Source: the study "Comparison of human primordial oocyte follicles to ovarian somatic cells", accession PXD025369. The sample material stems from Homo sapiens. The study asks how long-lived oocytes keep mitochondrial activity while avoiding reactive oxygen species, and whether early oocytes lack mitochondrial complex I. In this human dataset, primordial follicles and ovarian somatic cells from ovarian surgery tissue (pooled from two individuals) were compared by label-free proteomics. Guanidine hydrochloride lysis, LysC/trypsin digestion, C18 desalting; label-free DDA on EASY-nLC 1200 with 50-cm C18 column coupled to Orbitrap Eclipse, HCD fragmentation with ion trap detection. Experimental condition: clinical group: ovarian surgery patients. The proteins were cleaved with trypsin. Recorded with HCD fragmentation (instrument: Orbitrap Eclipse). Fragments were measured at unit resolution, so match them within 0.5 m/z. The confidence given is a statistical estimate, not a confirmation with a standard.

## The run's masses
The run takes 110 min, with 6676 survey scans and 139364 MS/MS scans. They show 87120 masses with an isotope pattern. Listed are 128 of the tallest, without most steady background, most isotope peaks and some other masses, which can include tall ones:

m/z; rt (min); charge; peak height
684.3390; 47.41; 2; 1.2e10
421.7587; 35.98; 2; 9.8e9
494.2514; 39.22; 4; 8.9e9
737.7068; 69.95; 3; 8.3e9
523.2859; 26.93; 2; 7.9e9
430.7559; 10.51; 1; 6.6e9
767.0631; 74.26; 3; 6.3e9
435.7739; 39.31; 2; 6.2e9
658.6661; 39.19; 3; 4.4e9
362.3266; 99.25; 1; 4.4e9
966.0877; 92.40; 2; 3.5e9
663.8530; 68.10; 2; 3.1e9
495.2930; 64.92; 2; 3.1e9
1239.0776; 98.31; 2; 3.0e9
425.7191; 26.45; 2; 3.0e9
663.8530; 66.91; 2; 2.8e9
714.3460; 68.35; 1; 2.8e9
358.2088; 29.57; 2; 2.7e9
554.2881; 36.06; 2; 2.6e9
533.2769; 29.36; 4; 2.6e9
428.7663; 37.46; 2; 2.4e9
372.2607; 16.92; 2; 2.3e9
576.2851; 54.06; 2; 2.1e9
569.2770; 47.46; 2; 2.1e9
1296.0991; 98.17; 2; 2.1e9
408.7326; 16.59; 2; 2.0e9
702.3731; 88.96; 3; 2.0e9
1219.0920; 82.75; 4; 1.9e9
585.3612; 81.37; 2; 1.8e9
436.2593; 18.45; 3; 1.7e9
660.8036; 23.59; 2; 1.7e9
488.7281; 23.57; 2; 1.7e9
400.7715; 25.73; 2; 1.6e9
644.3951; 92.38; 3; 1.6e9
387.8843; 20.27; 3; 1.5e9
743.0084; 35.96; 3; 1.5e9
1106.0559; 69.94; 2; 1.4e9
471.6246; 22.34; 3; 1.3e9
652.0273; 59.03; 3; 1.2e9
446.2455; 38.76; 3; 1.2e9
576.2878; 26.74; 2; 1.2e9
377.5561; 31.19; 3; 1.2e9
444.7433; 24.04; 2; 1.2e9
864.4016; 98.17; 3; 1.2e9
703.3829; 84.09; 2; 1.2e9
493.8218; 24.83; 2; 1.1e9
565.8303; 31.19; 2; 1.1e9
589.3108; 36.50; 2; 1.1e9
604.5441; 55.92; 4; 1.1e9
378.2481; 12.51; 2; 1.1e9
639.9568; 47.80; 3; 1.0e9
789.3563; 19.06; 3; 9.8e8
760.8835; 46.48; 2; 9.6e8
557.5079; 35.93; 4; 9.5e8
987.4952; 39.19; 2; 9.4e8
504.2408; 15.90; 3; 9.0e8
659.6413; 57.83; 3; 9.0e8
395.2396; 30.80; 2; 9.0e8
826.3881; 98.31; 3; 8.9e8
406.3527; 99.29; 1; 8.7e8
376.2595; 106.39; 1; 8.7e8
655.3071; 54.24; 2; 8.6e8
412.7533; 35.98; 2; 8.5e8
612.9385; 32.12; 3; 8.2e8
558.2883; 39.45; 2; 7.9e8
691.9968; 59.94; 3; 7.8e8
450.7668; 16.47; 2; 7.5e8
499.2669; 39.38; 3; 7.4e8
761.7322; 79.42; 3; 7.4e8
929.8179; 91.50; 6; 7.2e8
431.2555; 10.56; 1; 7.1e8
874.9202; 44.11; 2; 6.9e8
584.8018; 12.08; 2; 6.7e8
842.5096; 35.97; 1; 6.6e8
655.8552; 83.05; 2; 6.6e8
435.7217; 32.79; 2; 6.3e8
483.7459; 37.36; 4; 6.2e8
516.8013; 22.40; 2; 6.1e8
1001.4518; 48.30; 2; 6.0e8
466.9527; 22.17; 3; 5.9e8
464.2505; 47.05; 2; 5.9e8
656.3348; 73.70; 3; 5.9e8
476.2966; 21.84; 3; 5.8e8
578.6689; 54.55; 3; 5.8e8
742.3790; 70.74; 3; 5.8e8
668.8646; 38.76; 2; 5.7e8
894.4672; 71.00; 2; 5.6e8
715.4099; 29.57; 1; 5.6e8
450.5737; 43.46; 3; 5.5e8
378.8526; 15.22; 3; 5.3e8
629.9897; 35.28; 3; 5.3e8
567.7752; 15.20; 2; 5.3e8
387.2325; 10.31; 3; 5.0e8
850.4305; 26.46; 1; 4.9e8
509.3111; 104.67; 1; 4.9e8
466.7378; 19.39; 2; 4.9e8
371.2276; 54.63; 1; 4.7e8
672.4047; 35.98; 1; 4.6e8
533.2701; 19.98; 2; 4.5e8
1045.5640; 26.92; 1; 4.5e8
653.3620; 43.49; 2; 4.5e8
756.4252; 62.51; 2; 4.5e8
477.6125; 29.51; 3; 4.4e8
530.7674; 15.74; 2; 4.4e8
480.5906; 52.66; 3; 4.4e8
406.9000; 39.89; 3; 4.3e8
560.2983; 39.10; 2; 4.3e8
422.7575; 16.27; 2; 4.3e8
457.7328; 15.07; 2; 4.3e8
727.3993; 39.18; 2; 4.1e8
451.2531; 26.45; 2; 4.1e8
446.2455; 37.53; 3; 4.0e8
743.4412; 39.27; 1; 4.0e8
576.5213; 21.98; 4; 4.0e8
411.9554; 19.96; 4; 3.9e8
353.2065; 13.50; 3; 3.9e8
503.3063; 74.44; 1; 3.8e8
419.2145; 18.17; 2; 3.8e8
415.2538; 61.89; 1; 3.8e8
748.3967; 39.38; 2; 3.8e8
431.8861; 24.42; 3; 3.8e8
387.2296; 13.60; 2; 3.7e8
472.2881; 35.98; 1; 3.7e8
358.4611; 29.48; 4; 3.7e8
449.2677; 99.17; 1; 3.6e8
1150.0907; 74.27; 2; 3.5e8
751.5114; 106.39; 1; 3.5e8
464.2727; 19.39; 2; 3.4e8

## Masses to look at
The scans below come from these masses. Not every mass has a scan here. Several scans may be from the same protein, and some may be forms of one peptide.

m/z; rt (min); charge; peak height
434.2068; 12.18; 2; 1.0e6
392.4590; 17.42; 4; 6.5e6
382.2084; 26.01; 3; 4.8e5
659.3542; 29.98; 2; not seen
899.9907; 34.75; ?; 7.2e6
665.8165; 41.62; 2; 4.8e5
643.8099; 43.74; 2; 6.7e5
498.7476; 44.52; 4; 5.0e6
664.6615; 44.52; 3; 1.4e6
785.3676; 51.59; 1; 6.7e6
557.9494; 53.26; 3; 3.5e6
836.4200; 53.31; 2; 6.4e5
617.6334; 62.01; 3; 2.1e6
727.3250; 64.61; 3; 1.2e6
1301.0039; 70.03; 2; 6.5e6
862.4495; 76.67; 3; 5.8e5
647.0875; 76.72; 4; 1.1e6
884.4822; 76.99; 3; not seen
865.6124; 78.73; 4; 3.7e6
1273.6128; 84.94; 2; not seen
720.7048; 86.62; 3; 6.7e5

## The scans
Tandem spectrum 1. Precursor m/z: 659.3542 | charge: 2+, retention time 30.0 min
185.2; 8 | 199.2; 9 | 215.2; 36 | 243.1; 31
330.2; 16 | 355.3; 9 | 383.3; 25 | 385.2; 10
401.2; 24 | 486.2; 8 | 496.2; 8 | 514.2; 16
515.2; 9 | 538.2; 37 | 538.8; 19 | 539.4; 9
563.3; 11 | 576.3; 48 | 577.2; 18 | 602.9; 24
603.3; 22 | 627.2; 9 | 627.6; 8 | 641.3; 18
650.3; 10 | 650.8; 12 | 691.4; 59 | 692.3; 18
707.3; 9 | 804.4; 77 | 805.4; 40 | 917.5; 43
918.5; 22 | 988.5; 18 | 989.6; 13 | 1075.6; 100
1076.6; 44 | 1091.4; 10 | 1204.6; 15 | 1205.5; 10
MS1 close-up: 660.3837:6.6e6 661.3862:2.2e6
Rank 1: IESALLDGSERK
Chance of being right: 0.99
Close rivals: -
Source protein: Nidogen-2 (NID2, Q14112)
Matched peaks: 215.2 [a2+], 243.1 [b2+], 330.2 [b3+], 383.3 [b4-H2O+], 401.2 [b4+], 496.2 [b5-H2O+], 514.2 [b5+], 538.2 [y10++], 576.3 [y5+], 577.2 [y5+ isotope], 602.9 [y11++], 627.2 [b6+], 650.3 [prec-H2O++], 691.4 [y6+], 692.3 [y6+ isotope], 804.4 [y7+], 805.4 [y7+ isotope], 917.5 [y8+], 918.5 [y8+ isotope], 988.5 [y9+], 989.6 [y9+ isotope], 1075.6 [y10+], 1076.6 [y10+ isotope], 1204.6 [y11+], 1205.5 [y11+ isotope]

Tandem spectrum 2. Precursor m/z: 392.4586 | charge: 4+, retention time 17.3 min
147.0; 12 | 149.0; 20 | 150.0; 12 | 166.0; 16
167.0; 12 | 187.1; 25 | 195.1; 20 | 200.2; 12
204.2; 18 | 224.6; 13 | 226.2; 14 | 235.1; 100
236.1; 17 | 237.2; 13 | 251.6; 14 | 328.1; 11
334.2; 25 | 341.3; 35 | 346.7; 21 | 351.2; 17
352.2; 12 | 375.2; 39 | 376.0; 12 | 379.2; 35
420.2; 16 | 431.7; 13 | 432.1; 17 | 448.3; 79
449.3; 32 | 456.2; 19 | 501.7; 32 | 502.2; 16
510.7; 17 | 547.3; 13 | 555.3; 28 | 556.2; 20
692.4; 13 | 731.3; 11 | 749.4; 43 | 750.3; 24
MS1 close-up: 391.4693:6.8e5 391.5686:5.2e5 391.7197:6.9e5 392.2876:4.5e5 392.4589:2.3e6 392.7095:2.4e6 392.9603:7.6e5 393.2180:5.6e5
Rank 1: PHVNVGTIGHVDHGK
Chance of being right: 0.90
Close rivals: -
Source protein: Elongation factor Tu, mitochondrial (TUFM, P49411)
Matched peaks: 147.0 [y1+], 187.1 [y2-NH3+], 204.2 [y2+], 224.6 [b4++], 235.1 [b2+], 334.2 [b3+], 341.3 [y3+], 346.7 [y6++], 375.2 [y7++], 420.2 [a4+], 431.7 [y8++], 448.3 [b4+], 449.3 [b4+ isotope], 456.2 [y4+], 510.7 [y10++], 547.3 [b5+], 555.3 [y5+], 692.4 [y6+], 749.4 [y7+], 750.3 [y7+ isotope]

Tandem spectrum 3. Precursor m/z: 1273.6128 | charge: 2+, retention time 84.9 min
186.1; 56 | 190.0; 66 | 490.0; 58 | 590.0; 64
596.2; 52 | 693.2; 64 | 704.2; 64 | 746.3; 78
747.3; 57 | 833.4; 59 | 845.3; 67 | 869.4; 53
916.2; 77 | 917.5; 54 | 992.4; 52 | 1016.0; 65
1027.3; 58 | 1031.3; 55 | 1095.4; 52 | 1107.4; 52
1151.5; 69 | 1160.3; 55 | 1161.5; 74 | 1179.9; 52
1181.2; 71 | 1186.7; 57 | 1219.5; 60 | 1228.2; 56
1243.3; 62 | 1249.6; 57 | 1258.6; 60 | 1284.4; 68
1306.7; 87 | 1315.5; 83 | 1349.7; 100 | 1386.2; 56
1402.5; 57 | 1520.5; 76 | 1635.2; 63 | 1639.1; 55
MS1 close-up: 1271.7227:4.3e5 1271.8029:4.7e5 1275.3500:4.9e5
Rank 1: no reliable match

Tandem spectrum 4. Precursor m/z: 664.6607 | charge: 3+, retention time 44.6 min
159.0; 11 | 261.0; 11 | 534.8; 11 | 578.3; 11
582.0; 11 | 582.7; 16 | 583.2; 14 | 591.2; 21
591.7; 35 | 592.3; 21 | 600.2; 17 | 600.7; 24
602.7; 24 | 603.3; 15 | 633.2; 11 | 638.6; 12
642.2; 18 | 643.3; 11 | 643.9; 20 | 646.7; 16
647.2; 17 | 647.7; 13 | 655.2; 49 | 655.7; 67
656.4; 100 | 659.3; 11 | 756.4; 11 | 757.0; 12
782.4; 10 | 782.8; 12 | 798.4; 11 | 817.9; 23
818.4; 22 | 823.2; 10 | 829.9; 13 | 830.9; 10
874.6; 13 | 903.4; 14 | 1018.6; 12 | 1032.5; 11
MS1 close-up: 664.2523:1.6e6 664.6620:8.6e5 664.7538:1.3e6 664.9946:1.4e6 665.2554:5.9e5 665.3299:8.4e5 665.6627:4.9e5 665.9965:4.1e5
Rank 1: GEM[Oxidation]M[Oxidation]DLQHGSLFLRTPK
Chance of being right: 0.90
Close rivals: -
Source protein: L-lactate dehydrogenase A chain (LDHA, P00338)
Matched peaks: 159.0 [a2+], 578.3 [y10++ or b5-H2O+], 602.7 [y15+++], 642.2 [y11++], 756.4 [y13++], 829.9 [y14++], 874.6 [y7+], 903.4 [y15++], 1018.6 [y9+]

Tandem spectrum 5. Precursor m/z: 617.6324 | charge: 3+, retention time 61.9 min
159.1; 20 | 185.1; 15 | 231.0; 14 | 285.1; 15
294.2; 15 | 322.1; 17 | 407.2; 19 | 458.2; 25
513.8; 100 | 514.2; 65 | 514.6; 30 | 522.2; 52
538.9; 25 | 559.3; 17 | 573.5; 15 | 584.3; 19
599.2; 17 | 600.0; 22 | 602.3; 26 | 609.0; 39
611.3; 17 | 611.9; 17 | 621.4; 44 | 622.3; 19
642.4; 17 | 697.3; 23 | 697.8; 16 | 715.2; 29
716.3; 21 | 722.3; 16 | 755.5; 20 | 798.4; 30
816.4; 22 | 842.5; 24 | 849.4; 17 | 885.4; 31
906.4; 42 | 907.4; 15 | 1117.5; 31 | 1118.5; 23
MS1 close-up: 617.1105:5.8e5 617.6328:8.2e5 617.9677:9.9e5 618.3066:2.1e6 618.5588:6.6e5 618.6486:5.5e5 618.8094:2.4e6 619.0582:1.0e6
Rank 1: FHSETLTEGDLVDLM[Oxidation]K
Chance of being right: 0.99
Close rivals: -
Source protein: Carbonyl reductase [NADPH] 3 (CBR3, O75828)
Matched peaks: 285.1 [b2+], 294.2 [y2+], 407.2 [y3+], 522.2 [y4+], 559.3 [b10++], 584.3 [b5-H2O+], 602.3 [b5+], 611.9 [prec-H2O+++], 621.4 [y5+], 622.3 [y5+ isotope], 697.3 [b6-H2O+], 715.2 [b6+], 798.4 [b7-H2O+], 816.4 [b7+], 849.4 [y7+], 906.4 [y8+], 907.4 [y8+ isotope], 1117.5 [b10+], 1118.5 [b10+ isotope]

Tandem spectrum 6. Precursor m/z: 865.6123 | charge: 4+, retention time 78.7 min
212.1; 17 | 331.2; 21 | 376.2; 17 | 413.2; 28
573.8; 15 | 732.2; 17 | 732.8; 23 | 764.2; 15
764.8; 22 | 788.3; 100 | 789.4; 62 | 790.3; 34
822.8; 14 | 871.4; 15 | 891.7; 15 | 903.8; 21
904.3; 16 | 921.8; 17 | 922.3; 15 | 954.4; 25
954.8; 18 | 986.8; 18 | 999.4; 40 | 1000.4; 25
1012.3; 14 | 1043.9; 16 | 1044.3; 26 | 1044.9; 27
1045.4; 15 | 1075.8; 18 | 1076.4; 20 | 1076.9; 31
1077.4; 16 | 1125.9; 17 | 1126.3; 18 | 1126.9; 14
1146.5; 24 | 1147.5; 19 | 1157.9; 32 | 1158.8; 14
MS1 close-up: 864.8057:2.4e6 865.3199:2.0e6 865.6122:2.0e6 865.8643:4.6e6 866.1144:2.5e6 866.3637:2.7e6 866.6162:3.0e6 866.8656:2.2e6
Rank 1: GRAQPYDPNFYDETYDYGGFTM[Oxidation]M[Oxidation]FDDRR
Chance of being right: 0.90
Close rivals: -
Source protein: Heterogeneous nuclear ribonucleoprotein K (HNRNPK, P61978)
Matched peaks: 331.2 [y2+], 413.2 [b4+], 573.8 [b10++], 764.2 [y12++], 788.3 [b7+], 789.4 [b7+ isotope], 891.7 [y21+++], 903.8 [y14++], 954.4 [y15++], 999.4 [b9+], 1000.4 [b9+ isotope], 1075.8 [y17++], 1076.9 [b18++], 1146.5 [b10+], 1147.5 [b10+ isotope], 1157.9 [y18++]

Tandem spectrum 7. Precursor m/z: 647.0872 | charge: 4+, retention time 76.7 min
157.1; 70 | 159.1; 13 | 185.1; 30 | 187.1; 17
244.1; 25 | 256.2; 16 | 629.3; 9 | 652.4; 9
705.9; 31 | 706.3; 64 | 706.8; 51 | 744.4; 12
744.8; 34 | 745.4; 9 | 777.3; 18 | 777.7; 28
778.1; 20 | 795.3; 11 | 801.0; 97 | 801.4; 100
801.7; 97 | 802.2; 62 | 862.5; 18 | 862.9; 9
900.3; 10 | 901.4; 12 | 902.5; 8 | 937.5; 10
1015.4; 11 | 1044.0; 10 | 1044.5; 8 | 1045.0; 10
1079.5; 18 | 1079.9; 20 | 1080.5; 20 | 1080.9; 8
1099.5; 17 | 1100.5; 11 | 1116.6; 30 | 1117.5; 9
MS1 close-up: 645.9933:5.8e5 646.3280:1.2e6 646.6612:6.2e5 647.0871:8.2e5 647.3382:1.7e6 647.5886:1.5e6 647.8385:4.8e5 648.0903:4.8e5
Rank 1: AIAVDPIRGNLYWTDWNREAPK
Chance of being right: 0.90
Close rivals: -
Source protein: Nidogen-2 (NID2, Q14112)
Matched peaks: 157.1 [a2+], 159.1 [Imm-W], 185.1 [b2+], 244.1 [y2+], 256.2 [b3+], 706.3 [y17+++], 744.8 [y18+++], 777.7 [y19+++ or b14-NH3++], 801.4 [y20+++], 900.3 [y7+], 1015.4 [y8+], 1099.5 [y9-NH3+], 1100.5 [y9-NH3+ isotope], 1116.6 [y9+], 1117.5 [y9+ isotope]

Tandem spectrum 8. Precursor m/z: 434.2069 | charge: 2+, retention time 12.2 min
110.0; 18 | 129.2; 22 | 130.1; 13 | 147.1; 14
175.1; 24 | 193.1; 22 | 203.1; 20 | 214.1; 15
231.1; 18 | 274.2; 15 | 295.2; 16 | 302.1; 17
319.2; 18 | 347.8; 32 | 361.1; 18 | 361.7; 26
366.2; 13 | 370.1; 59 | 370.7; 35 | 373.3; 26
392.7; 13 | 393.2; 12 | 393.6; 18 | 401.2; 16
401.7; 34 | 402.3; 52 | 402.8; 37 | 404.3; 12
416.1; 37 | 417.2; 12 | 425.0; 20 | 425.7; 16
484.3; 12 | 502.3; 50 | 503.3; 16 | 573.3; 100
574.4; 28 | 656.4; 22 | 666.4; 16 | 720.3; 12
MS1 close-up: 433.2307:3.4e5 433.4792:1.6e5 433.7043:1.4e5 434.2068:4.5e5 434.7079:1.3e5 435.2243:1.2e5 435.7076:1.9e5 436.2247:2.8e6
Rank 1: M[Oxidation]M[Oxidation]AEVVR
Chance of being right: 0.99
Close rivals: -
Source protein: Protein O-glucosyltransferase 1 (POGLUT1, Q8NBL1)
Matched peaks: 175.1 [y1+], 274.2 [y2+], 295.2 [b2+], 366.2 [b3+], 373.3 [y3+], 484.3 [y4-H2O+], 502.3 [y4+], 503.3 [y4+ isotope], 573.3 [y5+], 574.4 [y5+ isotope], 720.3 [y6+]

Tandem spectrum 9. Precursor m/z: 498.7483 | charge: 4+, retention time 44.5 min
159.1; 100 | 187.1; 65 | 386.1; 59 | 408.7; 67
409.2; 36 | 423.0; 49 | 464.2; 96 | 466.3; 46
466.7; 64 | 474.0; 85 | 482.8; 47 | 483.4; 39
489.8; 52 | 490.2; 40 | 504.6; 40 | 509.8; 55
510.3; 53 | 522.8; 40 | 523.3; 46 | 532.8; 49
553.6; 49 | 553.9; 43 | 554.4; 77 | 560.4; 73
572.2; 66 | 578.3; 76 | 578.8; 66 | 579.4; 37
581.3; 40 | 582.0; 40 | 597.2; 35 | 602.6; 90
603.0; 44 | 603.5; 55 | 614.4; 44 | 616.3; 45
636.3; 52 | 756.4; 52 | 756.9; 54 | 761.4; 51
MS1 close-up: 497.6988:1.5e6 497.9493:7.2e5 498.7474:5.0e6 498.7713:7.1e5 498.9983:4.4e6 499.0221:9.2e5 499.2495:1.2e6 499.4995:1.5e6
Rank 1: GEM[Oxidation]M[Oxidation]DLQHGSLFLRTPK
Chance of being right: 0.99
Close rivals: -
Source protein: L-lactate dehydrogenase A chain (LDHA, P00338)
Matched peaks: 159.1 [a2+], 187.1 [b2+], 509.8 [y9++], 578.3 [y10++], 614.4 [y5+], 616.3 [b11++ or b16+++], 756.9 [y13++], 761.4 [y6+]

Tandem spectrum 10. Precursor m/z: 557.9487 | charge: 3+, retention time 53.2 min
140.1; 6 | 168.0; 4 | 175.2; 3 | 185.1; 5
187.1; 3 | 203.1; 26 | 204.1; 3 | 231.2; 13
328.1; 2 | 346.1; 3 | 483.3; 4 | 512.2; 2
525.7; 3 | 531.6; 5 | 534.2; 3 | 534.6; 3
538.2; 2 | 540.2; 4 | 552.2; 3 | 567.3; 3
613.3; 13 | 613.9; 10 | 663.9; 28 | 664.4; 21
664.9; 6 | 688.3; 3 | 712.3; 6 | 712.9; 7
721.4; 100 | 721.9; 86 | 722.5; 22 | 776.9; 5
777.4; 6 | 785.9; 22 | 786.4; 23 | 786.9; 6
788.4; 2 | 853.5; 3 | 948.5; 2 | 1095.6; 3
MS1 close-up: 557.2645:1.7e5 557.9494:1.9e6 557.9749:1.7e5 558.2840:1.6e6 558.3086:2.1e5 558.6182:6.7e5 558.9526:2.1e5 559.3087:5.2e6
Rank 1: TEDTIFLREYQTR
Chance of being right: 0.99
Close rivals: -
Source protein: Alpha-1-acid glycoprotein 1 (ORM1, P02763) (or a close relative)
Matched peaks: 175.2 [y1+], 203.1 [a2+], 231.2 [b2+], 328.1 [b3-H2O+], 346.1 [b3+], 483.3 [y7++], 552.2 [prec-H2O+++], 567.3 [y4+], 613.3 [y9++], 663.9 [y10++], 712.3 [y11-H2O++], 721.4 [y11++], 776.9 [y12-H2O++], 785.9 [y12++], 1095.6 [y8-NH3+]

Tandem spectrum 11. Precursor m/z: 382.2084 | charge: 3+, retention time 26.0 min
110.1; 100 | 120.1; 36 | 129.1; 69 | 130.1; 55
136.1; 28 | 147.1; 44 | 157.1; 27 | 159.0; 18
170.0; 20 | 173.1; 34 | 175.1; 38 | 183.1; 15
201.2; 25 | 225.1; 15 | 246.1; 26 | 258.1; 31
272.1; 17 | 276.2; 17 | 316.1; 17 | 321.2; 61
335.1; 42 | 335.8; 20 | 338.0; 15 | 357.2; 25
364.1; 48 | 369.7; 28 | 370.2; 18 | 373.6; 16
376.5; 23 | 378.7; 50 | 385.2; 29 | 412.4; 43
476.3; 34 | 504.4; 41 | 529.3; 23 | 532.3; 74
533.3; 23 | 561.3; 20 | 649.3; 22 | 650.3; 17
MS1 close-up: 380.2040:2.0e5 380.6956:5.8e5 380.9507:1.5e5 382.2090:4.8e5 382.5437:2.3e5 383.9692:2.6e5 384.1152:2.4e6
Rank 1: DRLFHSLEK
Chance of being right: 0.99
Close rivals: -
Source protein: Protein Hook homolog 3 (HOOK3, Q86VS8)
Matched peaks: 110.1 [Imm-H], 120.1 [Imm-F], 129.1 [y1-H2O+], 147.1 [y1+], 272.1 [b2+], 276.2 [y2+], 335.1 [b5++], 357.2 [a3+], 369.7 [b6-H2O++], 376.5 [prec-H2O+++], 378.7 [b6++], 385.2 [b3+], 476.3 [y4+], 532.3 [b4+], 533.3 [b4+ isotope]

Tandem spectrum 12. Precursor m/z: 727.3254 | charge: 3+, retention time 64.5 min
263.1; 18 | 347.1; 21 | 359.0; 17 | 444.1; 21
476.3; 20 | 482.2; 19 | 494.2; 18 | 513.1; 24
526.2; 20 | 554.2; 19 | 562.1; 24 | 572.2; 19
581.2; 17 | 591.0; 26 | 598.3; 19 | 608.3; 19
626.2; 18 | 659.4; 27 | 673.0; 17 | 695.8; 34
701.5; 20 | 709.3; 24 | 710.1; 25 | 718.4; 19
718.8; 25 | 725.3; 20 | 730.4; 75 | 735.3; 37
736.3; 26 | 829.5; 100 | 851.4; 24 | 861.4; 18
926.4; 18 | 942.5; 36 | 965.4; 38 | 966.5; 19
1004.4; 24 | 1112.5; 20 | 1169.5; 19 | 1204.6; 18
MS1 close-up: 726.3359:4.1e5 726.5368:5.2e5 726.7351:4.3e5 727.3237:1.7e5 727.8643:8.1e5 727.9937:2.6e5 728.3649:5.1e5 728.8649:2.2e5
Rank 1: TADRQYM[Oxidation]EGFNDELEAFK
Chance of being right: 0.99
Close rivals: -
Source protein: Hsp90 co-chaperone Cdc37 (CDC37, Q16543)
Matched peaks: 347.1 [y3-H2O+], 444.1 [b4+], 476.3 [y4-H2O+], 494.2 [y4+], 554.2 [b5-H2O+], 572.2 [b5+], 608.3 [b10++], 735.3 [b6+], 851.4 [y7+], 965.4 [y8+], 966.5 [y8+ isotope], 1004.4 [y16++], 1112.5 [y9+], 1169.5 [y10+]

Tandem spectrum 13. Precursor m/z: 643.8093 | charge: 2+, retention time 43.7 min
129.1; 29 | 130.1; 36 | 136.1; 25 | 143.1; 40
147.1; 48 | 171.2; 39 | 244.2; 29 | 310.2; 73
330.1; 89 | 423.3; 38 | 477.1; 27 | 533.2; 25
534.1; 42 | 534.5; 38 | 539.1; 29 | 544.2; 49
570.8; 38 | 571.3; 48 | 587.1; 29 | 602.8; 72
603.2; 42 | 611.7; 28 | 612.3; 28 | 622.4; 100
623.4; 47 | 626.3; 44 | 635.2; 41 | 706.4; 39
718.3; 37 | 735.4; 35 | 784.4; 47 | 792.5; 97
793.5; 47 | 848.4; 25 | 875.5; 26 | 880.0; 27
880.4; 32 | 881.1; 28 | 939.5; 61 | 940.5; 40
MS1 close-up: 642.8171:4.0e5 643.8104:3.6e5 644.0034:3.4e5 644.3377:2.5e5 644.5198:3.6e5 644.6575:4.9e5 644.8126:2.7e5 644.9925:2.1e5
Rank 1: EAM[Oxidation]M[Oxidation]GLAQIYK
Chance of being right: 0.85
Close rivals: EAM[Oxidation]M[Oxidation]GLAQLYK, 0.15
Source protein: Sister chromatid cohesion protein PDS5 homolog B (PDS5B, Q9NTI5) (or a close relative)
Matched peaks under the best match: 129.1 [y1-H2O+], 136.1 [Imm-Y], 147.1 [y1+], 310.2 [y2+], 330.1 [b3-H2O+], 423.3 [y3+], 477.1 [b4-H2O+], 533.2 [y4-H2O+], 544.2 [y9++], 622.4 [y5+], 623.4 [y5+ isotope], 718.3 [b7-H2O+], 735.4 [y6+], 792.5 [y7+], 793.5 [y7+ isotope], 939.5 [y8+], 940.5 [y8+ isotope]

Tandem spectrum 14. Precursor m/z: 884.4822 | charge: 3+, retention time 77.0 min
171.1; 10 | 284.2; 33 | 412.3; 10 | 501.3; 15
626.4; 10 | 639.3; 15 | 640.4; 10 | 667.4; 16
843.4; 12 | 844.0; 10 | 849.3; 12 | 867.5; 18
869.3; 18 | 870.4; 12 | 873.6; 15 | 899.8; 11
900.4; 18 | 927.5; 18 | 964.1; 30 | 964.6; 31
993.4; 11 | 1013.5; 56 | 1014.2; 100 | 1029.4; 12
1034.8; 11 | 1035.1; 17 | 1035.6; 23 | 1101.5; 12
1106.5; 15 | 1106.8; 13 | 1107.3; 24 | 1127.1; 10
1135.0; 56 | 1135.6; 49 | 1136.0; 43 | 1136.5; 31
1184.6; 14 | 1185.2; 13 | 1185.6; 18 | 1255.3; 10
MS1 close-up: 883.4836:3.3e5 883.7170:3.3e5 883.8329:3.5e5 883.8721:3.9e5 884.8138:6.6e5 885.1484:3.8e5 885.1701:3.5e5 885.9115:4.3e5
Rank 1: LGLVGWVQNTDRGTVQGQLQGPISK
Chance of being right: 0.99
Close rivals: -
Source protein: Acylphosphatase-1 (ACYP1, P07311)
Matched peaks: 171.1 [b2+], 284.2 [b3+], 412.3 [a5+], 501.3 [y5+], 626.4 [b6+], 843.4 [y16++], 900.4 [y17++], 927.5 [y9+], 964.1 [y18++], 1013.5 [y19++], 1106.5 [y20++], 1135.0 [y21++], 1184.6 [y22++]

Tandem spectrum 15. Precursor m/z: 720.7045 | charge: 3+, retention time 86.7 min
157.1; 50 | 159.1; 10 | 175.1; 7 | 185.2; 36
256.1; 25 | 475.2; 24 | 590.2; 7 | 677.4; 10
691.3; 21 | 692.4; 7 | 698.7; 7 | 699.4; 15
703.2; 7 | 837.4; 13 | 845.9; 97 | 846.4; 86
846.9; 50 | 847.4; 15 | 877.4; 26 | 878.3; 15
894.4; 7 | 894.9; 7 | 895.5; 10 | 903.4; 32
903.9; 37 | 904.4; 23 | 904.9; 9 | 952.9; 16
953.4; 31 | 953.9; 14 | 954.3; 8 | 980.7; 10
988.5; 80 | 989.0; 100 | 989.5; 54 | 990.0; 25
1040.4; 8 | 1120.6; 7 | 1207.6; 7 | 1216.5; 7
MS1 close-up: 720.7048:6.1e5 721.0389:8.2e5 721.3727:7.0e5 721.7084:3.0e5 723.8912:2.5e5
Relative to scan 7, this peptide measures about 425.23 Da lighter. Recurring here: that scan's b2+ and b3+. Shifted by that mass: that scan's y7+ to 475.2 (y3+ here), y8+ to 590.2 (y4+ here), y9+ to 691.3 (y5+ here).
Rank 1: AIAVDPIRGNLYWTDWNR
Chance of being right: 0.99
Close rivals: -
Source protein: Nidogen-2 (NID2, Q14112)
Matched peaks: 157.1 [a2+ or y1-H2O+], 159.1 [Imm-W], 175.1 [y1+], 185.2 [b2+], 256.1 [b3+], 475.2 [y3+], 590.2 [y4+], 691.3 [y5+], 692.4 [y5+ isotope], 837.4 [y13-NH3++ or y13-H2O++], 845.9 [y13++], 877.4 [y6+], 878.3 [y6+ isotope], 894.4 [y14-H2O++], 903.4 [y14++], 953.4 [y15++], 989.0 [y16++], 1040.4 [y7+], 1120.6 [b11+]

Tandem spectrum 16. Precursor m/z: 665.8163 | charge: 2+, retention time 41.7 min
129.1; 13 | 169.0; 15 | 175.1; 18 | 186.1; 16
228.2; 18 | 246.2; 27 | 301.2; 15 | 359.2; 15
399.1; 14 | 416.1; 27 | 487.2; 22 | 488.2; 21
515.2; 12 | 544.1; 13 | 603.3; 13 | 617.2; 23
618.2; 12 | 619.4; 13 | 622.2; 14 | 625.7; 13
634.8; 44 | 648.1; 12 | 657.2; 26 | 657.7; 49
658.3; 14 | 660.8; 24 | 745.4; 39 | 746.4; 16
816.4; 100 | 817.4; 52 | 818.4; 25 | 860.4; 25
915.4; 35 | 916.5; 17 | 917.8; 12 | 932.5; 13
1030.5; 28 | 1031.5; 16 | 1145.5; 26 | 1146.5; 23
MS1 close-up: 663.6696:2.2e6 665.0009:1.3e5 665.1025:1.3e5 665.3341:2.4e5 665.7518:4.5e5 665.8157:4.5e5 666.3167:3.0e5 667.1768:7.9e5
Rank 1: ANDDVAQEIAER
Chance of being right: 0.99
Close rivals: -
Source protein: Protein O-glucosyltransferase 1 (POGLUT1, Q8NBL1)
Matched peaks: 169.0 [b2-NH3+], 175.1 [y1+], 186.1 [b2+], 301.2 [b3+], 399.1 [b4-NH3+], 416.1 [b4+], 487.2 [a5+], 515.2 [b5+], 617.2 [y5+], 618.2 [y5+ isotope], 657.7 [prec-NH3++], 745.4 [y6+], 746.4 [y6+ isotope], 816.4 [y7+], 817.4 [y7+ isotope], 915.4 [y8+], 916.5 [y8+ isotope], 1030.5 [y9+], 1031.5 [y9+ isotope], 1145.5 [y10+], 1146.5 [y10+ isotope]

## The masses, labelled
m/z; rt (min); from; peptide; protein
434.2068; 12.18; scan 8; M[Oxidation]M[Oxidation]AEVVR; POGLUT1
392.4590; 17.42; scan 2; PHVNVGTIGHVDHGK; TUFM
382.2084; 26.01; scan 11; DRLFHSLEK; HOOK3
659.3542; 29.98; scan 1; IESALLDGSERK; NID2
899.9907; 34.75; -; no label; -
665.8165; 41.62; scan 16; ANDDVAQEIAER; POGLUT1
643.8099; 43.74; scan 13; EAM[Oxidation]M[Oxidation]GLAQIYK; PDS5B (or a close relative)
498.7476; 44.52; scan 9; GEM[Oxidation]M[Oxidation]DLQHGSLFLRTPK; LDHA
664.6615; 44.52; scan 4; GEM[Oxidation]M[Oxidation]DLQHGSLFLRTPK; LDHA
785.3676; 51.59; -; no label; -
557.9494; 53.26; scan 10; TEDTIFLREYQTR; ORM1 (or a close relative)
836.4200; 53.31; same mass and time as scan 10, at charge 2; TEDTIFLREYQTR; ORM1 (or a close relative)
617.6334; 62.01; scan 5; FHSETLTEGDLVDLM[Oxidation]K; CBR3
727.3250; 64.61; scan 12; TADRQYM[Oxidation]EGFNDELEAFK; CDC37
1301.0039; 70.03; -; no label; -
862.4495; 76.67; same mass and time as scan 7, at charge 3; AIAVDPIRGNLYWTDWNREAPK; NID2
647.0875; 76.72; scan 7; AIAVDPIRGNLYWTDWNREAPK; NID2
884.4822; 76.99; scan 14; LGLVGWVQNTDRGTVQGQLQGPISK; ACYP1
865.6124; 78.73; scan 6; GRAQPYDPNFYDETYDYGGFTM[Oxidation]M[Oxidation]FDDRR; HNRNPK
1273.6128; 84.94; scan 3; no label; -
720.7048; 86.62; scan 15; AIAVDPIRGNLYWTDWNR; NID2

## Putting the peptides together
- Scans 1, 7 and 15: 3 peptides of Nidogen-2 (NID2, Q14112). These scans cover residues 1210-1221 and 1233-1254 of its 1375 residues.
- Scans 8 and 16: 2 peptides of Protein O-glucosyltransferase 1 (POGLUT1, Q8NBL1). These scans cover residues 76-82 and 330-341 of its 392 residues.